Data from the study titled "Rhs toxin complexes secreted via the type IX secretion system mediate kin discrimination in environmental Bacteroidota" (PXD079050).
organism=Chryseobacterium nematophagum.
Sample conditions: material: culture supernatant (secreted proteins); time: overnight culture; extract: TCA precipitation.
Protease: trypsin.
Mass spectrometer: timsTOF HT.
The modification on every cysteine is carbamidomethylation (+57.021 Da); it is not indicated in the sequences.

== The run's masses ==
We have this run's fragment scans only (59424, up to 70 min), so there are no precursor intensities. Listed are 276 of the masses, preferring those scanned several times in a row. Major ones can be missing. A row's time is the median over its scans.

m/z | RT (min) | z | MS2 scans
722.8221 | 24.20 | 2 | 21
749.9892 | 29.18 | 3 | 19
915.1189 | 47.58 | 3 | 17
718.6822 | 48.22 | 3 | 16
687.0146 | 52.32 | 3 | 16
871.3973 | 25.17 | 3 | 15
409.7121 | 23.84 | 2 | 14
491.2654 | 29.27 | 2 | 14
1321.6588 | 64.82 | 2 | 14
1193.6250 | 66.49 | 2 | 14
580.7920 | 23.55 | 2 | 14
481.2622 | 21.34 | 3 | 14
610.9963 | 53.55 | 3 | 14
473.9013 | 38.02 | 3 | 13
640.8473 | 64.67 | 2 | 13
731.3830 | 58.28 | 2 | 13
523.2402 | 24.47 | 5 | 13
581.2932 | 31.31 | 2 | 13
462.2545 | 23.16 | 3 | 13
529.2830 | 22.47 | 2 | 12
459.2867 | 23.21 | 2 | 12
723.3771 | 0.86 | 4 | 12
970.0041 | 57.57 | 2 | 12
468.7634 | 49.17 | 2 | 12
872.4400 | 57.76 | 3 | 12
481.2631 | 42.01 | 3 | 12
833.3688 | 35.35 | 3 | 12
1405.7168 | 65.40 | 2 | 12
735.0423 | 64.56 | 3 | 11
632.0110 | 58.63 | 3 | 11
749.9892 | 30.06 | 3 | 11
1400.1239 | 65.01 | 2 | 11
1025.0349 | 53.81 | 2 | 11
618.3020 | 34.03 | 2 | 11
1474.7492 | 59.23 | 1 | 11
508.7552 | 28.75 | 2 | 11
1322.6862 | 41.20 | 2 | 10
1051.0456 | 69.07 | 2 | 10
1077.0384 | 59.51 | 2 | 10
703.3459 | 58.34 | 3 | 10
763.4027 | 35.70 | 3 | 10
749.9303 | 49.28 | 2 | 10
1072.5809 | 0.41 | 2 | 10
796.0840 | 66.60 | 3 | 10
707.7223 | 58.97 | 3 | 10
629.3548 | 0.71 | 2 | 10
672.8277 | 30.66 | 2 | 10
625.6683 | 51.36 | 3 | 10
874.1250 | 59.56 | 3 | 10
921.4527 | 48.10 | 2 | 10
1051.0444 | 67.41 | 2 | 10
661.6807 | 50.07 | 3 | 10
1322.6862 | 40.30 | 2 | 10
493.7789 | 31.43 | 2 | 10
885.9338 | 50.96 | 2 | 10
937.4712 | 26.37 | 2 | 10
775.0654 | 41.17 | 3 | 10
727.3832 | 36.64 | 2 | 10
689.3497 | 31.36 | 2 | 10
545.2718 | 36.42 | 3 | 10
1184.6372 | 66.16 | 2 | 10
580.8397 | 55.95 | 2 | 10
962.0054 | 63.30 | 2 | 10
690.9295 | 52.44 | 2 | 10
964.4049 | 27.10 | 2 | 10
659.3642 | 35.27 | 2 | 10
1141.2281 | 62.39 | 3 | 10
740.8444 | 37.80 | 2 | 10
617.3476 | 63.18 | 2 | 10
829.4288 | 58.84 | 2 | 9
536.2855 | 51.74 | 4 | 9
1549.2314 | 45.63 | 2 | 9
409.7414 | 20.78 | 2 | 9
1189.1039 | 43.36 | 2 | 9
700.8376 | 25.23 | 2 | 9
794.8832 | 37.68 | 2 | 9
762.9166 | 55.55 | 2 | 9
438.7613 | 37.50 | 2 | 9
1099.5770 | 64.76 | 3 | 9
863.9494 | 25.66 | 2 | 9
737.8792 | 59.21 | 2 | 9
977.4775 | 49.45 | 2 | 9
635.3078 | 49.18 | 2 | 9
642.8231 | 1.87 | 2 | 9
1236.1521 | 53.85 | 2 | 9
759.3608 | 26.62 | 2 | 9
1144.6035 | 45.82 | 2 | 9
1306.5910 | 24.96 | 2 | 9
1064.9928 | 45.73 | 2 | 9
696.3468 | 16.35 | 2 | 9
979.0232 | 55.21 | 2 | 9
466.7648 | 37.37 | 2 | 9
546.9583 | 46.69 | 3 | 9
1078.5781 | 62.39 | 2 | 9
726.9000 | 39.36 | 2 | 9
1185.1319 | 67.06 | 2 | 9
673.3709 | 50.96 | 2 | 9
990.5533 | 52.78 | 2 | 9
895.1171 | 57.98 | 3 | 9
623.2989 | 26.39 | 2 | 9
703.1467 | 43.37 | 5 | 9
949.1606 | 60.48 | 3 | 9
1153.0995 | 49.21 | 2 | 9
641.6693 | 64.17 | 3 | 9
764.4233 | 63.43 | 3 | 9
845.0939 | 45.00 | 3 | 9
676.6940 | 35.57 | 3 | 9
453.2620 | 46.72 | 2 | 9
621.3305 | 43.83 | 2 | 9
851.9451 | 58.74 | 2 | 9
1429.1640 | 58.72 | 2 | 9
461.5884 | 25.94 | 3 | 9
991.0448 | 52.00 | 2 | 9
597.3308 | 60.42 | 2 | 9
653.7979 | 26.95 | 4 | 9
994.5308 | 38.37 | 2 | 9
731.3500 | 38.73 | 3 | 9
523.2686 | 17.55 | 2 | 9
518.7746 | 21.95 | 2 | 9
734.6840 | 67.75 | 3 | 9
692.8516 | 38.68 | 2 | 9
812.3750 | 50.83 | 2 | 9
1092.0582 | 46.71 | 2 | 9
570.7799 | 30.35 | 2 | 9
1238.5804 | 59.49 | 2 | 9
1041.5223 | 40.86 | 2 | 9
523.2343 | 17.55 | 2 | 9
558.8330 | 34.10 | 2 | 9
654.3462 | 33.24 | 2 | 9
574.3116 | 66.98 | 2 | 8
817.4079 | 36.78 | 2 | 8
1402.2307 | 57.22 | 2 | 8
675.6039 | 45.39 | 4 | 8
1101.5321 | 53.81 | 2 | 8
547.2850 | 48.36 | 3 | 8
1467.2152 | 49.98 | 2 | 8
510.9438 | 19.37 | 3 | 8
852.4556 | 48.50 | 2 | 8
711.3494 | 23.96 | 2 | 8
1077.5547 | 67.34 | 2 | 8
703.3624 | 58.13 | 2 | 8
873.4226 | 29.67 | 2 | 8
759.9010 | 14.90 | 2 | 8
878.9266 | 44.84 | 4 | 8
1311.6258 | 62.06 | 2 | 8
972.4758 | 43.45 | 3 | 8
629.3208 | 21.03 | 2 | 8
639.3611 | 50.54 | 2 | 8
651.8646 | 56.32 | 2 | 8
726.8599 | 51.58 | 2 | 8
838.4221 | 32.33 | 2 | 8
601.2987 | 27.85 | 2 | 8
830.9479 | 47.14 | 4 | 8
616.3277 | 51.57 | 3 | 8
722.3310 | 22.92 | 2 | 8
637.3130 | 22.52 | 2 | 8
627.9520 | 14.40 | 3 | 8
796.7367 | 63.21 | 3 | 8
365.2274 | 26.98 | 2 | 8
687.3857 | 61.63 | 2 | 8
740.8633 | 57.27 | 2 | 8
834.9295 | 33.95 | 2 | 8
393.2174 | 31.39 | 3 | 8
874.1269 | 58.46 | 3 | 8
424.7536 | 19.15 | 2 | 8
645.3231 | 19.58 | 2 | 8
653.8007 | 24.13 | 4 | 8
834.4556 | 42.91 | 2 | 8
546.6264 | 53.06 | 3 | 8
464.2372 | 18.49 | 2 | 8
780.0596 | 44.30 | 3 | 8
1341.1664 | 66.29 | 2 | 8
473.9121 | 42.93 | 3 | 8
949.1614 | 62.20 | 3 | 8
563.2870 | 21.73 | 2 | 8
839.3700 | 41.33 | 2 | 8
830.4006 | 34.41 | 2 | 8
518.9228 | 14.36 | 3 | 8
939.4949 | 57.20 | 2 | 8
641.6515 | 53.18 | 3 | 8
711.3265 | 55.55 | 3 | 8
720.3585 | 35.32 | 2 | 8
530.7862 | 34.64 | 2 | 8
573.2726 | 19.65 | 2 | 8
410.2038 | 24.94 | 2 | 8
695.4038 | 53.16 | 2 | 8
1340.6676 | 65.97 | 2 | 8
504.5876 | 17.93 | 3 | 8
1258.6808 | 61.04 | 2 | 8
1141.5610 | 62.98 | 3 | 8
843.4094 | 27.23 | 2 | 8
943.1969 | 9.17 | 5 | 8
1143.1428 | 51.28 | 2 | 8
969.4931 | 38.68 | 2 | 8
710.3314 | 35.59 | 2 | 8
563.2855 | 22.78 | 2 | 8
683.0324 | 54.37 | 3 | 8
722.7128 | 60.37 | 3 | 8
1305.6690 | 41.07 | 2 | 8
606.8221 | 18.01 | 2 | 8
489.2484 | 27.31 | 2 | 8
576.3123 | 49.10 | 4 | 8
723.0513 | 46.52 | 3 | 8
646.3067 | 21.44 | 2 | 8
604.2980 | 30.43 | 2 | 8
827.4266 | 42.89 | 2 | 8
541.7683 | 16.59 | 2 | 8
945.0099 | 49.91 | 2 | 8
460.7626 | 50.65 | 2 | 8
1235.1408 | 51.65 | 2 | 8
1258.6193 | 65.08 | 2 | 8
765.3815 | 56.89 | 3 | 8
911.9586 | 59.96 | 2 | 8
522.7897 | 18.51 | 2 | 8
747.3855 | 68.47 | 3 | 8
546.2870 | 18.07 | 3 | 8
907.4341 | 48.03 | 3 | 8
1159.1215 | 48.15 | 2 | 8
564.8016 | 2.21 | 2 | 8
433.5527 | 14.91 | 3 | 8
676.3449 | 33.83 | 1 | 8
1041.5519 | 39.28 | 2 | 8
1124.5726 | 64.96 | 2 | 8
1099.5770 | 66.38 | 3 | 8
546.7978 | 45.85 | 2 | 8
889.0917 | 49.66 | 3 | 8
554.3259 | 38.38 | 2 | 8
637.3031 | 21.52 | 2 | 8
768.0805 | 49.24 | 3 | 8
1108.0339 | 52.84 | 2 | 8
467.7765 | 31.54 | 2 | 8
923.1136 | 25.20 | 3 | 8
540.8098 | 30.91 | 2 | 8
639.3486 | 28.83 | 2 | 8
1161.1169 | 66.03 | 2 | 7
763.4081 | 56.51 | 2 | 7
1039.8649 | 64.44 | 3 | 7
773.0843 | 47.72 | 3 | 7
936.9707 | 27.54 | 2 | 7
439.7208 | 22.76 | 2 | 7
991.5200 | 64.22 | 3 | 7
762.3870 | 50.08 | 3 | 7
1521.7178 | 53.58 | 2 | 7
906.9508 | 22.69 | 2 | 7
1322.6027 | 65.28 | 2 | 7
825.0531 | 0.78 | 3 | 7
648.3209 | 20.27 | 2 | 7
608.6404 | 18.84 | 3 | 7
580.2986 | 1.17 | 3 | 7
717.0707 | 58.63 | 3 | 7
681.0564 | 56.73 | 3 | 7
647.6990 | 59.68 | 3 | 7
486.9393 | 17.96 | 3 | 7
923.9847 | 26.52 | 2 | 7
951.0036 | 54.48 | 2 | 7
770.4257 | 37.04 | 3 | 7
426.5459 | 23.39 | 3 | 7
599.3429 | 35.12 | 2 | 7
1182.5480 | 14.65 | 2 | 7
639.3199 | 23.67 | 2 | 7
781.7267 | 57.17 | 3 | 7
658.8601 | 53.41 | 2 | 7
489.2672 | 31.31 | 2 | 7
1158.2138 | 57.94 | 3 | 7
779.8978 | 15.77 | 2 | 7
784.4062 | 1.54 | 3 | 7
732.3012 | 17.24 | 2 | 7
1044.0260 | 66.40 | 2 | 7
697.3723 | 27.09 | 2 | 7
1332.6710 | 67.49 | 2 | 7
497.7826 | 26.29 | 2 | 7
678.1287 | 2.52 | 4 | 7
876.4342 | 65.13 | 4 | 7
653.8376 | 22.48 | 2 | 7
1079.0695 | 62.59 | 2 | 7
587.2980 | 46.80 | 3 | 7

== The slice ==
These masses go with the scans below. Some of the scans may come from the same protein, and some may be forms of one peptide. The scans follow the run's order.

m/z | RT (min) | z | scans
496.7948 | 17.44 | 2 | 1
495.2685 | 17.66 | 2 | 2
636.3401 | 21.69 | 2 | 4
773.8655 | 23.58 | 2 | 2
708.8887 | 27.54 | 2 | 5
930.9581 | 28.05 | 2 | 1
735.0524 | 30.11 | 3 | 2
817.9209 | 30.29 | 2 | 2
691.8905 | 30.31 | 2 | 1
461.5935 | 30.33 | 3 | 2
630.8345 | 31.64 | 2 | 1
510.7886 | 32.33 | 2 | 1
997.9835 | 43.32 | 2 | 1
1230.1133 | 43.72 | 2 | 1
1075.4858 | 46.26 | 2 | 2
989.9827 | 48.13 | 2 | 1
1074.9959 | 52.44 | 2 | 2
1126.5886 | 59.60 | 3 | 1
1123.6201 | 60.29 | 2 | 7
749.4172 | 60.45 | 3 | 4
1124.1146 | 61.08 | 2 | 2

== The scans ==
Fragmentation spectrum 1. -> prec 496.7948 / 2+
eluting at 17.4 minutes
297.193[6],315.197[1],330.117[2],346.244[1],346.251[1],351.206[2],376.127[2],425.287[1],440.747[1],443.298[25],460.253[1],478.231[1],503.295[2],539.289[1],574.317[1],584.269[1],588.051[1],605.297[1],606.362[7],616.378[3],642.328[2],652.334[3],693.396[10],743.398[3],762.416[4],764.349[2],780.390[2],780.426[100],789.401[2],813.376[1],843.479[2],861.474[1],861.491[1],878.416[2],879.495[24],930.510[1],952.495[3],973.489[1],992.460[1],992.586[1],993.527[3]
Labelled peaks: 297.193 = internal PAK, 346.244 = y3, 425.287 = y4-H2O, 443.298 = y4, 460.253 = internal YPAK, 606.362 = y5, 693.396 = y6, 762.416 = y7-H2O, 780.426 = y7, 861.491 = y8-H2O, 879.495 = y8, 992.586 = parent
Peptide: IVSSYPAKK
Probability: 0.99
Lower-ranked matches: n/a
Protein: DUF4270 family protein (D1632_15710, A0A3M7L9W1)

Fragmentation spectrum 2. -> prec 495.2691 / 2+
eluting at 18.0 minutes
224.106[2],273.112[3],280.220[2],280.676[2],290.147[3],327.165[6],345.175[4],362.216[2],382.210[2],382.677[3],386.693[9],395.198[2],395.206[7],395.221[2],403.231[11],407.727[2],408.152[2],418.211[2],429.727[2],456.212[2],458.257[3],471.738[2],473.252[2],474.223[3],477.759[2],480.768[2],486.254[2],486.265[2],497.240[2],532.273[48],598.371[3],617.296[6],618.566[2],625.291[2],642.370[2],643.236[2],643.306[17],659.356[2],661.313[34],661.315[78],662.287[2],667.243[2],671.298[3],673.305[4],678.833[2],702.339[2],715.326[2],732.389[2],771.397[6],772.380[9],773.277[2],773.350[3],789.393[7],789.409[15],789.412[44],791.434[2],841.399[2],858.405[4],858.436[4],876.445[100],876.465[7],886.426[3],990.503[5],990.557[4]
Labelled peaks: 290.147 = y2, 327.165 = internal SKE-H2O, 345.175 = internal SKE, 386.693 = y6-NH3²⁺, 395.206 = y6²⁺, 403.231 = y3, 429.727 = y7-H2O²⁺, 458.257 = b4, 474.223 = internal SKEE, 486.265 = parent-H2O²⁺, 532.273 = y4, 643.306 = y5-H2O, 661.315 = y5, 771.397 = y6-H2O, 772.380 = y6-NH3, 789.409 = y6, 858.436 = y7-H2O, 876.445 = y7
Peptide: ISKEELDR
Probability: 0.99
Lower-ranked matches: n/a
Protein: DUF4270 family protein (D1632_15710, A0A3M7L9W1)

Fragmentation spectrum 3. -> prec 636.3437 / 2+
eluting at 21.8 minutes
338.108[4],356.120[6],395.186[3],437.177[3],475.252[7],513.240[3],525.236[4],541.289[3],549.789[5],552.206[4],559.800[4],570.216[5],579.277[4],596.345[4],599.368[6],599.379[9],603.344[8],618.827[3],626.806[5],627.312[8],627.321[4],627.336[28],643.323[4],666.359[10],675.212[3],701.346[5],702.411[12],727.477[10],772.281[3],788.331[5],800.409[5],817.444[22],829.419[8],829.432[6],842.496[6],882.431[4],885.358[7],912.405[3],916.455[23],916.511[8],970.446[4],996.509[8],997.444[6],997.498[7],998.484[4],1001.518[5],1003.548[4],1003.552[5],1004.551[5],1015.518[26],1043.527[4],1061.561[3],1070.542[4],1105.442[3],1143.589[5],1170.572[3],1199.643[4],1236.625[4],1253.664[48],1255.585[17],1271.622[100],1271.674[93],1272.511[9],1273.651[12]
Labelled peaks: 627.336 = parent-H2O²⁺, 666.359 = y5, 829.419 = y6, 916.455 = y7, 997.498 = y8-H2O, 998.484 = b8, 1015.518 = y8, 1271.674 = parent
Peptide: QKVSYYTQVR
Probability: 0.99
Lower-ranked matches: n/a
Protein: DUF4270 family protein (D1632_15710, A0A3M7L9W1)

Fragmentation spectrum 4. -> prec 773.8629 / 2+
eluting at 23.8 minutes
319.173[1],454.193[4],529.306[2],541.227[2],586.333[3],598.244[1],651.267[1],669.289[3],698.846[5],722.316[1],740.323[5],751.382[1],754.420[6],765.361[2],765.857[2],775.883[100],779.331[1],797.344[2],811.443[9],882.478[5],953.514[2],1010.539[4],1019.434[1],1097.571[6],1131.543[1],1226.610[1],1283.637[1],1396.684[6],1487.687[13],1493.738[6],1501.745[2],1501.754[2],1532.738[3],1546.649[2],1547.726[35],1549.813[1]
Labelled peaks: 1019.434 = y10
Peptide: DLVEAGADNTDNANK
Probability: 0.60
Lower-ranked matches: another sequence or form (prob. 0.40)
Protein: DUF4270 family protein (D1632_15710, A0A3M7L9W1), if the peptide is right

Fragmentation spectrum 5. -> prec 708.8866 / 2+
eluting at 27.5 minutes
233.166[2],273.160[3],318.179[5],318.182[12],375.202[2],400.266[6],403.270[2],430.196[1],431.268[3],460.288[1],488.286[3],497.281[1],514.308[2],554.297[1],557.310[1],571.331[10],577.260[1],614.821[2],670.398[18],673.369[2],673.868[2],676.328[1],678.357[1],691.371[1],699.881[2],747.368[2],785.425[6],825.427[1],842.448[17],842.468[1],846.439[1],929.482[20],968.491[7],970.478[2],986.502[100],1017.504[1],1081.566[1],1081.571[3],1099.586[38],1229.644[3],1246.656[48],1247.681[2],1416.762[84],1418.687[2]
Labelled peaks: 318.182 = b3, 400.266 = y3, 403.270 = a4, 431.268 = b4, 488.286 = b5, 497.281 = y4-NH3, 514.308 = y4, 557.310 = b6-H2O, 571.331 = y5, 614.821 = y12-H2O²⁺, 670.398 = y6, 673.369 = y13²⁺, 673.868 = y13²⁺+i, 699.881 = parent-H2O²⁺, 747.368 = b8, 785.425 = y7, 825.427 = y8-NH3, 842.448 = y8, 846.439 = b9, 929.482 = y9, 968.491 = y10-H2O, 986.502 = y10, 1017.504 = b11, 1081.571 = y11-H2O, 1099.586 = y11, 1246.656 = y12, 1416.762 = parent
Peptide: AVFIGSGDVGNPKR
Probability: 0.99
Lower-ranked matches: n/a
Protein: DUF4270 family protein (D1632_15710, A0A3M7L9W1)

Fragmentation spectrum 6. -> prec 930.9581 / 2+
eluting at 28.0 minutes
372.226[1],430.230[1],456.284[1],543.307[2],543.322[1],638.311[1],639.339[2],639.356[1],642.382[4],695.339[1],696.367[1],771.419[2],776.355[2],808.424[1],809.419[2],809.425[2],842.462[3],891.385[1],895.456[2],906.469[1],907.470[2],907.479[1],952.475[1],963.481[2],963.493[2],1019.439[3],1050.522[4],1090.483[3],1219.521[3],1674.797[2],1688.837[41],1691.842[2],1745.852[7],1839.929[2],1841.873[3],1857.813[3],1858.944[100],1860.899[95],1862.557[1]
Labelled peaks: 430.230 = b4, 642.382 = b6, 771.419 = b7, 776.355 = y7, 842.462 = b8, 891.385 = y8, 1019.439 = y10, 1090.483 = y11, 1219.521 = y12, 1674.797 = y16, 1860.899 = parent
Peptide: SVKDLVEAGADNTDNANK
Probability: 0.90
Lower-ranked matches: n/a
Protein: DUF4270 family protein (D1632_15710, A0A3M7L9W1)

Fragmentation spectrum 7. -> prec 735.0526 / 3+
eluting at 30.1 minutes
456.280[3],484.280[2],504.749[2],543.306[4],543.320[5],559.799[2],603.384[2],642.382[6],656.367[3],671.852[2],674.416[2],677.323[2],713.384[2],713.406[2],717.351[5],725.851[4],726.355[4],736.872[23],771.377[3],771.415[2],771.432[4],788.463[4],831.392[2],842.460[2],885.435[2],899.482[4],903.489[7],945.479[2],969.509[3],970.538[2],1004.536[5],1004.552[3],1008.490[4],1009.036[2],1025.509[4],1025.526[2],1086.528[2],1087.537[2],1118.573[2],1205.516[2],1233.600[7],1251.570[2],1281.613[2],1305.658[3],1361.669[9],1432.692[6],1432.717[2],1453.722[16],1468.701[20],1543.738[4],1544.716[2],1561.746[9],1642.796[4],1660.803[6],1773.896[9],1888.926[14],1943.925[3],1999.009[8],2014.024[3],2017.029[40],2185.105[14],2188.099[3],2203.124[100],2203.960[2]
Compared with scan 6, this peptide measures about 342.23 Da heavier. The peaks in common include that scan's b6, b7 and b8. Moved by the same mass: scan 6's y7 to 1118.573 (y10 here), y8 to 1233.600 (y11 here), y10 to 1361.669 (y13 here), y11 to 1432.692 (y14 here), y12 to 1561.746 (y15 here).
Labelled peaks: 456.280 = internal VKDL, 543.320 = b5, 559.799 = y10²⁺, 603.384 = y5, 642.382 = b6, 674.416 = y6, 771.432 = b7, 788.463 = y7, 842.460 = b8, 899.482 = b9, 903.489 = y8, 1004.536 = y9, 1118.573 = y10, 1233.600 = y11, 1361.669 = y13, 1432.692 = y14, 1543.738 = y15-H2O, 1544.716 = y15-NH3, 1561.746 = y15, 1642.796 = y16-H2O, 1660.803 = y16, 1773.896 = y17, 1888.926 = y18, 1943.925 = b19, 1999.009 = y19-H2O, 2017.029 = y19, 2203.124 = parent
Peptide: SVKDLVEAGADNTDNANKTLK
Probability: 0.99
Lower-ranked matches: n/a
Protein: DUF4270 family protein (D1632_15710, A0A3M7L9W1)

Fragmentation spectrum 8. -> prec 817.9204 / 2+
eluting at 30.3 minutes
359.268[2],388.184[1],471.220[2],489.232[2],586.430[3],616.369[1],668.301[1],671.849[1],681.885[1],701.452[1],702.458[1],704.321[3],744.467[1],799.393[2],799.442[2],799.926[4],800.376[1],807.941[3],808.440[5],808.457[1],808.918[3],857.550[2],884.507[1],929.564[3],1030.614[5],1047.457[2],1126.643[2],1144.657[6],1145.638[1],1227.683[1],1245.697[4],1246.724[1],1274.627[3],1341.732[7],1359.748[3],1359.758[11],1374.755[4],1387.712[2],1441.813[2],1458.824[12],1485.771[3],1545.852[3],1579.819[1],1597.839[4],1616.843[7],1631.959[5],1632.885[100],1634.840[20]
Labelled peaks: 616.369 = y5, 744.467 = y6, 808.918 = parent-H2O²⁺, 857.550 = y7, 1374.755 = y12, 1485.771 = y13-H2O, 1634.840 = parent
Peptide: MESEATEIKEVQLK
Probability: 0.90
Lower-ranked matches: n/a
Protein: Carboxypeptidase regulatory-like domain-containing protein (D1632_01955, A0A3M7LF85)
Likely co-fragmented peptide: SSVNTNTLDDKVLVK, 2+, precursor 816.94. Ions: 359.268 = y3, 388.184 = b4, 489.232 = b5, 586.430 = y5, 701.452 = y6, 704.321 = b7, 929.564 = y8, 1030.614 = y9, 1047.457 = b10, 1144.657 = y10, 1245.697 = y11, 1274.627 = b12, 1359.748 = y12, 1387.712 = b13, 1458.824 = y13, 1545.852 = y14

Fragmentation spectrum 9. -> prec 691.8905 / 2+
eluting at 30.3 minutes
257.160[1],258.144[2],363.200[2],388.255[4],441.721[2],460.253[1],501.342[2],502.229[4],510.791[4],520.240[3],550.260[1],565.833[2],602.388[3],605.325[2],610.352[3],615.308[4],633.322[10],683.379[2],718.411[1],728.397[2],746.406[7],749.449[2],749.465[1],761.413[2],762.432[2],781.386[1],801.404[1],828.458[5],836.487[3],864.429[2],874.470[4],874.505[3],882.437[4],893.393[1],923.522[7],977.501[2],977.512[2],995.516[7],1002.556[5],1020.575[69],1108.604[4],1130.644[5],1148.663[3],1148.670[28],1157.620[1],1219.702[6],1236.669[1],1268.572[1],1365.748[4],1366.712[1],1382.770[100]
Labelled peaks: 257.160 = y2-H2O, 258.144 = y2-NH3, 363.200 = b3, 388.255 = y3, 441.721 = b8²⁺, 460.253 = b4, 501.342 = y4, 510.791 = y9²⁺, 520.240 = internal PSSFT, 565.833 = y10-H2O²⁺, 602.388 = y5, 610.352 = y11²⁺, 633.322 = internal PSSFTI, 683.379 = parent-NH3²⁺, 749.449 = y6, 781.386 = b7, 836.487 = y7, 864.429 = b8-H2O, 882.437 = b8, 923.522 = y8, 977.512 = b9-H2O, 995.516 = b9, 1002.556 = y9-H2O, 1020.575 = y9, 1108.604 = b10, 1130.644 = y10-H2O, 1148.670 = y10, 1219.702 = y11, 1236.669 = b11, 1382.770 = parent
Peptide: YAKPSSFTIIQK
Probability: 0.99
Lower-ranked matches: n/a
Protein: DUF4270 family protein (D1632_15710, A0A3M7L9W1)

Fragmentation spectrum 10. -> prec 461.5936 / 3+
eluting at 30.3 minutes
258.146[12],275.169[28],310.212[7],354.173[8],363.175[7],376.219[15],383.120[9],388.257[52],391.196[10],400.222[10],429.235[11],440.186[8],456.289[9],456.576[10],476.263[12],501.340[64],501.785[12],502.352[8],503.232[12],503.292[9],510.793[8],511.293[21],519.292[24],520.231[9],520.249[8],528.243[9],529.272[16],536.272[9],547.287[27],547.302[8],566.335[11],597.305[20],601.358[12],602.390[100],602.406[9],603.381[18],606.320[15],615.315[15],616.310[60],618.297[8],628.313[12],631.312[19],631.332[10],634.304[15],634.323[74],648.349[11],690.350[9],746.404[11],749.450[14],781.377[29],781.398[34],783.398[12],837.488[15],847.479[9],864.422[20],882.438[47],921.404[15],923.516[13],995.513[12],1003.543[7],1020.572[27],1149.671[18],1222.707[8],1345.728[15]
The same neutral mass as scan 9, in a different charge state and at about the same time. The peaks in common include scan 9's b9, y3, y4, y5, y6, y8, y9 and y9²⁺.
Labelled peaks: 258.146 = y2-NH3, 275.169 = y2, 388.257 = y3, 391.196 = b7²⁺, 400.222 = internal KPSS, 501.340 = y4, 501.785 = y9-H2O²⁺, 510.793 = y9²⁺, 519.292 = a5, 529.272 = b5-H2O, 547.287 = b5, 566.335 = y10-NH3²⁺, 601.358 = y11-H2O²⁺, 602.390 = y5, 606.320 = a6, 616.310 = b6-H2O, 634.323 = b6, 749.450 = y6, 781.398 = b7, 864.422 = b8-H2O, 882.438 = b8, 923.516 = y8, 995.513 = b9, 1003.543 = y9-NH3, 1020.572 = y9
Peptide: YAKPSSFTIIQK
Probability: 0.99
Lower-ranked matches: n/a
Protein: DUF4270 family protein (D1632_15710, A0A3M7L9W1)

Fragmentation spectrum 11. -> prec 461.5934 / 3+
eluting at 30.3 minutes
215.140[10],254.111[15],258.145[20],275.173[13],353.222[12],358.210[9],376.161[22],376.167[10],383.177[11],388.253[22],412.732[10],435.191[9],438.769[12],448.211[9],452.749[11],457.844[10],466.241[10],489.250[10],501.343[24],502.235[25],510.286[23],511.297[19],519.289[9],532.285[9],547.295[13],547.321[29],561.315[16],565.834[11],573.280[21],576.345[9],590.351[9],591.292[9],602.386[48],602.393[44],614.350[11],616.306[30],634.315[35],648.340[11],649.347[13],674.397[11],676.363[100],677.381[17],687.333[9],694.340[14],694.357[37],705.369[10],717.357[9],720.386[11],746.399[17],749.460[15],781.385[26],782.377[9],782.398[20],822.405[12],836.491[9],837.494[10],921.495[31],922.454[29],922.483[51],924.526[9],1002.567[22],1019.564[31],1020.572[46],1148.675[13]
Same precursor as scan 10 and at about the same time. Shared peaks include scan 10's b6, b7, y2, y3, y4, y5, y6 and y9.
Labelled peaks: 258.145 = y2-NH3, 275.173 = y2, 388.253 = y3, 489.250 = b9-H2O²⁺, 501.343 = y4, 547.295 = b5, 565.834 = y10-H2O²⁺, 602.386 = y5, 616.306 = b6-H2O, 634.315 = b6, 749.460 = y6, 781.385 = b7, 836.491 = y7, 1002.567 = y9-H2O, 1020.572 = y9, 1148.675 = y10
Peptide: YAKPSSFTIIQK
Probability: 0.99
Lower-ranked matches: n/a
Protein: DUF4270 family protein (D1632_15710, A0A3M7L9W1)

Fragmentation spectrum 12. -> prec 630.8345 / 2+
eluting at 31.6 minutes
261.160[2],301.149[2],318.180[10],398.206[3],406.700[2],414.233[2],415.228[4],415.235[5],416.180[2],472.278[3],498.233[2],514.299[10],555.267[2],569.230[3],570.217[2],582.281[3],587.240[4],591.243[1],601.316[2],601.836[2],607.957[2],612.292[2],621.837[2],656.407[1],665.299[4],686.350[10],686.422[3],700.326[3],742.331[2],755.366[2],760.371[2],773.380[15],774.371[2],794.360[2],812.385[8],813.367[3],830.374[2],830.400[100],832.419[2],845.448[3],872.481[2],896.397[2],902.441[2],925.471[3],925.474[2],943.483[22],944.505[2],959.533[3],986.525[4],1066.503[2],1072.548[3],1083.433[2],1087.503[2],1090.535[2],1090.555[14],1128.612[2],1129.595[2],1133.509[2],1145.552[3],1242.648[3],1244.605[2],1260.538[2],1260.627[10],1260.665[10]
Compared with scan 5, this peptide measures about 156.10 Da lighter. Recurring here: that scan's b3. Moved by the same mass: that scan's y5 to 415.228 (y4 here), y6 to 514.299 (y5 here), y8 to 686.350 (y7 here), y9 to 773.380 (y8 here), y10 to 830.400 (y9 here).
Labelled peaks: 261.160 = internal FI, 318.180 = b3, 398.206 = y4-NH3, 406.700 = y9-H2O²⁺, 415.228 = y4, 514.299 = y5, 612.292 = y6-NH3, 686.350 = y7, 755.366 = y8-H2O, 773.380 = y8, 812.385 = y9-H2O, 813.367 = y9-NH3, 830.400 = y9, 925.474 = y10-H2O, 943.483 = y10, 1072.548 = y11-H2O, 1090.555 = y11, 1260.665 = parent
Peptide: AVFIGSGDVGNPK
Probability: 0.99
Lower-ranked matches: n/a
Protein: DUF4270 family protein (D1632_15710, A0A3M7L9W1)

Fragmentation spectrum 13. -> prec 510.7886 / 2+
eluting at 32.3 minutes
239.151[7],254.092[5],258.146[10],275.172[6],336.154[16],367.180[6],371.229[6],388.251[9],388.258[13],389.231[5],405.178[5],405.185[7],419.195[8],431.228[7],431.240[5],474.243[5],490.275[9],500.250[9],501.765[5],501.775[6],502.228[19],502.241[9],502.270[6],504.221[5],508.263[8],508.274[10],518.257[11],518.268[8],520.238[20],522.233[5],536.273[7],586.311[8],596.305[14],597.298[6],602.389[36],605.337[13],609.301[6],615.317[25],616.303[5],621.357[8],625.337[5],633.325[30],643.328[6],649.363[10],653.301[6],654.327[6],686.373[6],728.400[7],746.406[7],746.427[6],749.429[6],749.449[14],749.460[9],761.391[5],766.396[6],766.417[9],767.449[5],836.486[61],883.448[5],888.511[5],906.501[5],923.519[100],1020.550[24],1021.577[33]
Against scan 11, this peptide measures about 362.20 Da lighter. Recurring here: scan 11's y2, y3, y5, y6 and y7. Moved by the same mass: that scan's b7 to 419.195 (b4 here).
Labelled peaks: 258.146 = y2-NH3, 275.172 = y2, 336.154 = internal SFT, 371.229 = y3-NH3, 388.258 = y3, 419.195 = b4, 501.775 = parent-H2O²⁺, 502.228 = b5-H2O, 502.270 = parent-NH3²⁺, 520.238 = b5, 602.389 = y5, 615.317 = b6-H2O, 633.325 = b6, 728.400 = b7-H2O, 746.406 = b7, 749.460 = y6, 836.486 = y7, 906.501 = y8-NH3, 923.519 = y8
Peptide: PSSFTIIQK
Probability: 0.99
Lower-ranked matches: n/a
Protein: DUF4270 family protein (D1632_15710, A0A3M7L9W1)

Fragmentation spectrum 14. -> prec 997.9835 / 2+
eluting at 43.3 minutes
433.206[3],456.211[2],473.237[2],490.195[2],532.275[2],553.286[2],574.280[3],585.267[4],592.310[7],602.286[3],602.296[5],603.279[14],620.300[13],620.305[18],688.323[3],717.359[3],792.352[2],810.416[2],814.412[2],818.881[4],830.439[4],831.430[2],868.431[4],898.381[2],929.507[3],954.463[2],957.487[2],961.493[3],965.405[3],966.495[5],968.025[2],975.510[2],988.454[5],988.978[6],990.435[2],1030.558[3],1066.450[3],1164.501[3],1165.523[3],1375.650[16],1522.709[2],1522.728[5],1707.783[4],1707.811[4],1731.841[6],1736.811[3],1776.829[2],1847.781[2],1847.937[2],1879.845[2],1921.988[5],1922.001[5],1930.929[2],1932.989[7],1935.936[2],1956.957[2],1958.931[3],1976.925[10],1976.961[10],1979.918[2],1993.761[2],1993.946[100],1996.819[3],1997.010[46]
Labelled peaks: 433.206 = y4, 456.211 = b5-NH3, 473.237 = b5, 532.275 = y5, 592.310 = a6, 602.296 = b6-H2O, 603.279 = b6-NH3, 620.305 = b6, 688.323 = y13²⁺, 717.359 = b7, 818.881 = y15²⁺, 830.439 = b8, 929.507 = b9, 954.463 = y18²⁺, 965.405 = y9, 988.978 = parent-H2O²⁺, 1030.558 = b10, 1066.450 = y10, 1165.523 = y11, 1375.650 = y13, 1522.728 = y14
Peptide: SGLTNFPIVTGDM[+15.9949]NVGDNK
Probability: 0.99
Lower-ranked matches: n/a
Protein: DUF4270 family protein (D1632_15710, A0A3M7L9W1)

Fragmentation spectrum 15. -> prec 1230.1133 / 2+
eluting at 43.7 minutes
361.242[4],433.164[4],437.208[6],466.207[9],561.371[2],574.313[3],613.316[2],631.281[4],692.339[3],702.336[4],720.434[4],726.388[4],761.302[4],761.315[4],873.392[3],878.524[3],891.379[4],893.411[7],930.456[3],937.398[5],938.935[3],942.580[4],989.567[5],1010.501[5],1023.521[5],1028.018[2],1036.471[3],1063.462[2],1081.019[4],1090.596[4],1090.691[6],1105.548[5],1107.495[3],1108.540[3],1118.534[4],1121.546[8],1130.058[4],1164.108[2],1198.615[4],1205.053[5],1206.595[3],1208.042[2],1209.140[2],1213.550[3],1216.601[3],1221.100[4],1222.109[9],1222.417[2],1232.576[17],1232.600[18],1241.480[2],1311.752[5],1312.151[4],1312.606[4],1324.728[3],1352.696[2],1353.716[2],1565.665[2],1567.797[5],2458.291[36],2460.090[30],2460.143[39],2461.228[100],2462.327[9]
Labelled peaks: 361.242 = y3, 561.371 = y5, 761.315 = b7-H2O, 989.567 = y10, 1036.471 = b10, 1090.596 = y11, 1107.495 = b11, 1221.100 = parent-H2O²⁺, 1352.696 = y13, 1567.797 = y16
Peptide: EYATGQEIGSADFTGNVSAVTITK
Probability: 0.90
Lower-ranked matches: n/a
Protein: DUF4270 family protein (D1632_15710, A0A3M7L9W1)

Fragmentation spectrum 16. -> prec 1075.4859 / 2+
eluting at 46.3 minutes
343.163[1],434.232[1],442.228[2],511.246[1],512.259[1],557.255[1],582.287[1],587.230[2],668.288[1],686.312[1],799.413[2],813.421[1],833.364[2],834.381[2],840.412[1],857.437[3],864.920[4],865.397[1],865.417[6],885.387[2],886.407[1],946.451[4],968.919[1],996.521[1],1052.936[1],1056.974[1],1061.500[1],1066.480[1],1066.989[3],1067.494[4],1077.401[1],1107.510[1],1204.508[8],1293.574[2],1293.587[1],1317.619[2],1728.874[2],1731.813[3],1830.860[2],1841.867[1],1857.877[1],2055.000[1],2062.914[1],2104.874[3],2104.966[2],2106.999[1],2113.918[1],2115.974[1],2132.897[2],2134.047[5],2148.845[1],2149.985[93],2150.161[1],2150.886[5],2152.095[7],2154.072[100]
Labelled peaks: 343.163 = b3, 442.228 = b4, 511.246 = y4, 557.255 = b5, 582.287 = y5, 668.288 = b6-H2O, 686.312 = b6, 833.364 = b7, 885.387 = y8, 946.451 = b8, 968.919 = y17²⁺, 1066.480 = parent-H2O²⁺, 1066.989 = parent-NH3²⁺, 1067.494 = parent-NH3²⁺+i, 1204.508 = y11, 1317.619 = y12
Peptide: VNEVDEFLN[+0.9840]GFSDTAYSNK
Probability: 0.85
Lower-ranked matches: another sequence or form (prob. 0.15)
Protein: DUF4270 family protein (D1632_15710, A0A3M7L9W1)

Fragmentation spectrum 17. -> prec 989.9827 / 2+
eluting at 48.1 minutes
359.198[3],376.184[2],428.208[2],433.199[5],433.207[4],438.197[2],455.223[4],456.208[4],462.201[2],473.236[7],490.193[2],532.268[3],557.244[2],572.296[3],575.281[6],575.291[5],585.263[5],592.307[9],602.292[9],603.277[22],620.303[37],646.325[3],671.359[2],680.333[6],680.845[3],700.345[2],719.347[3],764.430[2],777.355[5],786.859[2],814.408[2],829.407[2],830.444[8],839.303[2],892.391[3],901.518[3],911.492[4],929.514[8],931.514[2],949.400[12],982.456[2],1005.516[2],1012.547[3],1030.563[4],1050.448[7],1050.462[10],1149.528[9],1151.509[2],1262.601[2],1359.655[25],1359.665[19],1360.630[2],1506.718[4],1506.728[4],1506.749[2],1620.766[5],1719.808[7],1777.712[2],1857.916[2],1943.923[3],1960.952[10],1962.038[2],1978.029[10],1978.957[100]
Relative to scan 14, this peptide measures about 16.00 Da lighter. Shared peaks include that scan's b5, b6, b8, b9, b10, y4 and y5. Moved by the same mass, divided by the ion's charge: that scan's y9 to 949.400, y10 to 1050.448, y11 to 1149.528, y13 to 1359.655, y13²⁺ to 680.333.
Labelled peaks: 359.198 = b4, 376.184 = y3, 433.207 = y4, 455.223 = b5-H2O, 456.208 = b5-NH3, 473.236 = b5, 532.268 = y5, 592.307 = a6, 602.292 = b6-H2O, 603.277 = b6-NH3, 620.303 = b6, 646.325 = y6, 680.333 = y13²⁺, 777.355 = y7, 830.444 = b8, 892.391 = y8, 901.518 = a9, 911.492 = b9-H2O, 929.514 = b9, 949.400 = y9, 1012.547 = b10-H2O, 1030.563 = b10, 1050.448 = y10, 1149.528 = y11, 1262.601 = y12, 1359.655 = y13, 1506.728 = y14, 1620.766 = y15, 1978.957 = parent
Peptide: SGLTNFPIVTGDMNVGDNK
Probability: 0.99
Lower-ranked matches: n/a
Protein: DUF4270 family protein (D1632_15710, A0A3M7L9W1)

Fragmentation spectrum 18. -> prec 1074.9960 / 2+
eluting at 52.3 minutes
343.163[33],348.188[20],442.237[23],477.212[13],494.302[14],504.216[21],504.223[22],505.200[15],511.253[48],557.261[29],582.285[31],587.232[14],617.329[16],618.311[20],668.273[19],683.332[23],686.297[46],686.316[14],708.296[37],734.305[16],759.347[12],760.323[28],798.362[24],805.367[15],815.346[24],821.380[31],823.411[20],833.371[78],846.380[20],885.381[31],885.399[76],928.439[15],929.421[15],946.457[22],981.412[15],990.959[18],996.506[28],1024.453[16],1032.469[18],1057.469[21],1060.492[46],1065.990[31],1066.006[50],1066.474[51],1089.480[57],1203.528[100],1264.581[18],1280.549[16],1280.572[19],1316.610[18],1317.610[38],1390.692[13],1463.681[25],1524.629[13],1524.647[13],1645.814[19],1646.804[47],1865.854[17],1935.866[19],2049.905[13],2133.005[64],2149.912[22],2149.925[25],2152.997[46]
Compared with scan 16, the neutral mass is about 0.98 Da lighter. The peaks in common include scan 16's b4, b5, b6, b7, b8, y4, y5 and y8. Shifted by that mass: that scan's y11 to 1203.528, y12 to 1316.610.
Labelled peaks: 343.163 = b3, 348.188 = y3, 442.237 = b4, 511.253 = y4, 557.261 = b5, 582.285 = y5, 683.332 = y6, 686.297 = b6, 798.362 = y7, 805.367 = a7, 815.346 = b7-H2O, 833.371 = b7, 885.399 = y8, 928.439 = b8-H2O, 929.421 = b8-NH3, 946.457 = b8, 1032.469 = y9, 1060.492 = b9, 1065.990 = parent-H2O²⁺, 1066.474 = parent-NH3²⁺, 1089.480 = y10, 1203.528 = y11, 1264.581 = b11, 1316.610 = y12, 1463.681 = y13, 1935.866 = y17, 2049.905 = y18
Peptide: VNEVDEFLNGFSDTAYSNK
Probability: 0.99
Lower-ranked matches: n/a
Protein: DUF4270 family protein (D1632_15710, A0A3M7L9W1)

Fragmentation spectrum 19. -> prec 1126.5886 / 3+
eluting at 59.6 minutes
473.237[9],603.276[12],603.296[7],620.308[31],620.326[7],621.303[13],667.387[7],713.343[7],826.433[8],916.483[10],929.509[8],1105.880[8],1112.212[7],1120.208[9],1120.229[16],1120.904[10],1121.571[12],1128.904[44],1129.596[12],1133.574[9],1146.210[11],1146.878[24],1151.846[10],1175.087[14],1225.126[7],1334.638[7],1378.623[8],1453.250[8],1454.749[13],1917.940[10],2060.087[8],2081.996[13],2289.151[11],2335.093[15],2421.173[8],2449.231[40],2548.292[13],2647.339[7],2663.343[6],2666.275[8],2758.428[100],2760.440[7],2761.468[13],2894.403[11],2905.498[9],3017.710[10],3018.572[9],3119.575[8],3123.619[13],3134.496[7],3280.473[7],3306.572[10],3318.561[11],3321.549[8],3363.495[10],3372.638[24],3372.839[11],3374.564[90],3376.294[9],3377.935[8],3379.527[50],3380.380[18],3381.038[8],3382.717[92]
Relative to scan 17, the neutral mass is about 1398.79 Da heavier. The peaks in common include that scan's b5, b6 and b9. Shifted by that mass: scan 17's y10 to 2449.231 (y24 here), y11 to 2548.292 (y25 here), y13 to 2758.428 (y27 here), y14 to 2905.498 (y28 here).
Labelled peaks: 473.237 = b5, 603.276 = b6-NH3, 620.308 = b6, 916.483 = y10, 929.509 = b9, 1120.904 = parent-NH3³⁺, 1225.126 = y24²⁺, 1453.250 = y28²⁺, 2449.231 = y24, 2548.292 = y25, 2758.428 = y27, 2905.498 = y28
Peptide: SGLTNFPIVTGDMNVGDNKLFLQGMGGPSIGIK
Probability: 0.60
Lower-ranked matches: another sequence or form (prob. 0.40)
Protein: DUF4270 family protein (D1632_15710, A0A3M7L9W1), if the peptide is right

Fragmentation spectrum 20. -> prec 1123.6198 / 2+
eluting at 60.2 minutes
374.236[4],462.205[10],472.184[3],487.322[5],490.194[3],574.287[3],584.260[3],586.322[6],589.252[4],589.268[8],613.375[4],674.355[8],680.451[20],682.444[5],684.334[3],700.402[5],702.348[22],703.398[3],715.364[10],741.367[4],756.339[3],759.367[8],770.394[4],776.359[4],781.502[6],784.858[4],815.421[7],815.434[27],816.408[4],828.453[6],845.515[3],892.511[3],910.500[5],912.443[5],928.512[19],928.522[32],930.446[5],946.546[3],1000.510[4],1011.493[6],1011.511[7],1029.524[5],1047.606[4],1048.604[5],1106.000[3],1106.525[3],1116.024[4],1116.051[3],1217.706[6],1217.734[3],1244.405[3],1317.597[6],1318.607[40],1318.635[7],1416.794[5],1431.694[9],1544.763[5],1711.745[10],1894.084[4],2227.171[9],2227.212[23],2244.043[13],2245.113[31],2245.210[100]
Labelled peaks: 374.236 = y4, 487.322 = y5, 584.260 = b6-H2O, 700.402 = y15-H2O²⁺, 715.364 = b7, 845.515 = y9, 912.443 = b9-H2O, 930.446 = b9, 946.546 = y10, 1011.511 = b10-H2O, 1029.524 = b10, 1047.606 = y11, 1217.706 = y13
Peptide: SDASQLLNTVGLTTSTAVLGAVK
Probability: 0.90
Lower-ranked matches: n/a
Protein: DUF4270 family protein (D1632_15710, A0A3M7L9W1)

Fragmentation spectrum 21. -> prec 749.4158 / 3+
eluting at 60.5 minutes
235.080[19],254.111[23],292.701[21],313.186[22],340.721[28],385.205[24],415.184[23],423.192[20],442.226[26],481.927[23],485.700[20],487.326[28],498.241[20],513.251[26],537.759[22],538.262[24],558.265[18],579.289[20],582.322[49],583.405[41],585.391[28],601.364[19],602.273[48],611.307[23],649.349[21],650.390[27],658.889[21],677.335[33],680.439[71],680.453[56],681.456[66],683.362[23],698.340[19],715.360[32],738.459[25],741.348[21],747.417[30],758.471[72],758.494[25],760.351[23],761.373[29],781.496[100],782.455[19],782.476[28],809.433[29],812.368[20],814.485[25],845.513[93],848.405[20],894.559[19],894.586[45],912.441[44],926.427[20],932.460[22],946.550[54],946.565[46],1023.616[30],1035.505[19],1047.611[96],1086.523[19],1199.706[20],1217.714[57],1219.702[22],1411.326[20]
The same neutral mass as scan 20, at another charge and at about the same time. Shared peaks include that scan's b7, y5, y9, y10, y11 and y13.
Labelled peaks: 487.326 = y5, 602.273 = b6, 650.390 = y14-NH3²⁺, 658.889 = y14²⁺, 698.340 = b7-NH3, 715.360 = b7, 758.471 = y8, 812.368 = b8-NH3, 845.513 = y9, 912.441 = b9-H2O, 946.550 = y10, 1047.611 = y11, 1086.523 = b11, 1199.706 = y13-H2O, 1217.714 = y13
Peptide: SDASQLLNTVGLTTSTAVLGAVK
Probability: 0.90
Lower-ranked matches: n/a
Protein: DUF4270 family protein (D1632_15710, A0A3M7L9W1)

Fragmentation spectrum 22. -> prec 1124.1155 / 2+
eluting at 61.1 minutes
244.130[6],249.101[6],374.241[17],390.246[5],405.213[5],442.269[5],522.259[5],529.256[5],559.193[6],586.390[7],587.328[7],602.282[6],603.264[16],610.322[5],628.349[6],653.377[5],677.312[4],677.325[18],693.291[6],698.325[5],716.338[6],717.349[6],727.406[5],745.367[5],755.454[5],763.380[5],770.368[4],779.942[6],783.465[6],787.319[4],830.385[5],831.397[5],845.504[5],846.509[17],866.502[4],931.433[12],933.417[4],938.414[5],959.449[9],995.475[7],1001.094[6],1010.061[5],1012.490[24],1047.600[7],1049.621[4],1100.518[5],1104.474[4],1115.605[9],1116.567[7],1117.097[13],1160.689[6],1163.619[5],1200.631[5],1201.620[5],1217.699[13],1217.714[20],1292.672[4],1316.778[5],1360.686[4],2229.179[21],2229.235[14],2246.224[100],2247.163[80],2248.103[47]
Against scan 21, this peptide measures about 0.99 Da heavier. Recurring here: scan 21's y9, y11 and y13. Shifted by that mass: scan 21's b6 to 603.264, b7 to 716.338.
Labelled peaks: 374.241 = y4, 586.390 = y6, 603.264 = b6, 698.325 = b7-H2O, 716.338 = b7, 830.385 = b8, 845.504 = y9, 931.433 = b9, 1012.490 = b10-H2O, 1047.600 = y11, 1115.605 = parent-NH3²⁺, 1160.689 = y12, 1200.631 = b12, 1217.714 = y13, 1316.778 = y14
Peptide: SDASQ[+0.9840]LLNTVGLTTSTAVLGAVK
Probability: 0.85
Lower-ranked matches: another sequence or form (prob. 0.15)
Protein: DUF4270 family protein (D1632_15710, A0A3M7L9W1)

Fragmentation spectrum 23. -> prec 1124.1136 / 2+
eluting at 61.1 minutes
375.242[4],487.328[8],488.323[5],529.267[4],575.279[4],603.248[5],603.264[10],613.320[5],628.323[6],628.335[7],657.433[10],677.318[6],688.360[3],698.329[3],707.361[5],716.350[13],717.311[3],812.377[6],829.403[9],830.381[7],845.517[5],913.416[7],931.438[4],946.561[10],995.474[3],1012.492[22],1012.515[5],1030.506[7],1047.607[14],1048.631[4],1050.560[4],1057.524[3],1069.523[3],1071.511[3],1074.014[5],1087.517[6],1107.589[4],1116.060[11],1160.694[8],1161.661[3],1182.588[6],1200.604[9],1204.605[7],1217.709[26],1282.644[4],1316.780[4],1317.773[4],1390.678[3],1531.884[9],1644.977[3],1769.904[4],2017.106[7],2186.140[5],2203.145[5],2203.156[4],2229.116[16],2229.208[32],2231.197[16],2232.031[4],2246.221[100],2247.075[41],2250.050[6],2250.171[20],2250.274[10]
Same precursor as scan 22 and at about the same time. The peaks in common include scan 22's b8, b9, b12, y9, y11, y12, y13 and y14.
Labelled peaks: 487.328 = y5, 603.264 = b6, 657.433 = y7, 698.329 = b7-H2O, 716.350 = b7, 812.377 = b8-H2O, 830.381 = b8, 845.517 = y9, 913.416 = b9-H2O, 931.438 = b9, 946.561 = y10, 1012.492 = b10-H2O, 1030.506 = b10, 1047.607 = y11, 1069.523 = b11-H2O, 1087.517 = b11, 1160.694 = y12, 1182.588 = b12-H2O, 1200.604 = b12, 1217.709 = y13, 1316.780 = y14, 1317.773 = y14+i, 1531.884 = y16, 1644.977 = y17
Peptide: SDASQ[+0.9840]LLNTVGLTTSTAVLGAVK
Probability: 0.95
Lower-ranked matches: n/a
Protein: DUF4270 family protein (D1632_15710, A0A3M7L9W1)

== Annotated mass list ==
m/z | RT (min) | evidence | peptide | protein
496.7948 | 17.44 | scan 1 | IVSSYPAKK | DUF4270 family protein (A0A3M7L9W1)
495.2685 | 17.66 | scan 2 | ISKEELDR | DUF4270 family protein (A0A3M7L9W1)
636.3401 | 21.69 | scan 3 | QKVSYYTQVR | DUF4270 family protein (A0A3M7L9W1)
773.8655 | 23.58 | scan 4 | DLVEAGADNTDNANK (uncertain) | DUF4270 family protein (A0A3M7L9W1), if the peptide is right
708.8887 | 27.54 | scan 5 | AVFIGSGDVGNPKR | DUF4270 family protein (A0A3M7L9W1)
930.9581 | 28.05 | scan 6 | SVKDLVEAGADNTDNANK | DUF4270 family protein (A0A3M7L9W1)
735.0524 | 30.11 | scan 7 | SVKDLVEAGADNTDNANKTLK | DUF4270 family protein (A0A3M7L9W1)
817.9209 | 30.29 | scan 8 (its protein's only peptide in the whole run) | MESEATEIKEVQLK | Carboxypeptidase regulatory-like domain-containing protein (A0A3M7LF85) (rests on one peptide)
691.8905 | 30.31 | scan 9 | YAKPSSFTIIQK | DUF4270 family protein (A0A3M7L9W1)
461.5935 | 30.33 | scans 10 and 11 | YAKPSSFTIIQK | DUF4270 family protein (A0A3M7L9W1)
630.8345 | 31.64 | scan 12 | AVFIGSGDVGNPK | DUF4270 family protein (A0A3M7L9W1)
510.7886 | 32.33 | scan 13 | PSSFTIIQK | DUF4270 family protein (A0A3M7L9W1)
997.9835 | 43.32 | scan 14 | SGLTNFPIVTGDM[+15.9949]NVGDNK | DUF4270 family protein (A0A3M7L9W1)
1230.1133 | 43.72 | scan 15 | EYATGQEIGSADFTGNVSAVTITK | DUF4270 family protein (A0A3M7L9W1)
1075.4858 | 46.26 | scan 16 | VNEVDEFLN[+0.9840]GFSDTAYSNK | DUF4270 family protein (A0A3M7L9W1)
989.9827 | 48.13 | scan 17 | SGLTNFPIVTGDMNVGDNK | DUF4270 family protein (A0A3M7L9W1)
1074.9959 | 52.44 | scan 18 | VNEVDEFLNGFSDTAYSNK | DUF4270 family protein (A0A3M7L9W1)
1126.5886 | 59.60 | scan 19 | SGLTNFPIVTGDMNVGDNKLFLQGMGGPSIGIK (uncertain) | DUF4270 family protein (A0A3M7L9W1), if the peptide is right
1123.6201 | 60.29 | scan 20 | SDASQLLNTVGLTTSTAVLGAVK | DUF4270 family protein (A0A3M7L9W1)
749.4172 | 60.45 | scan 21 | SDASQLLNTVGLTTSTAVLGAVK | DUF4270 family protein (A0A3M7L9W1)
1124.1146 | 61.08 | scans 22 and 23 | SDASQ[+0.9840]LLNTVGLTTSTAVLGAVK | DUF4270 family protein (A0A3M7L9W1)

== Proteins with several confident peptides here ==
- Scans 1, 2, 3, 5, 6, 7, 9, 10, 11, 12, 13, 14, 15, 16, 17, 18, 20, 21, 22 and 23: 13 peptides of DUF4270 family protein (D1632_15710, A0A3M7L9W1). These scans cover residues 64-86, 93-102, 151-159, 172-214, 324-342, 357-364, 393-404, 450-470 and 499-512 of its 522 residues. Scans 4 and 19 may belong here too.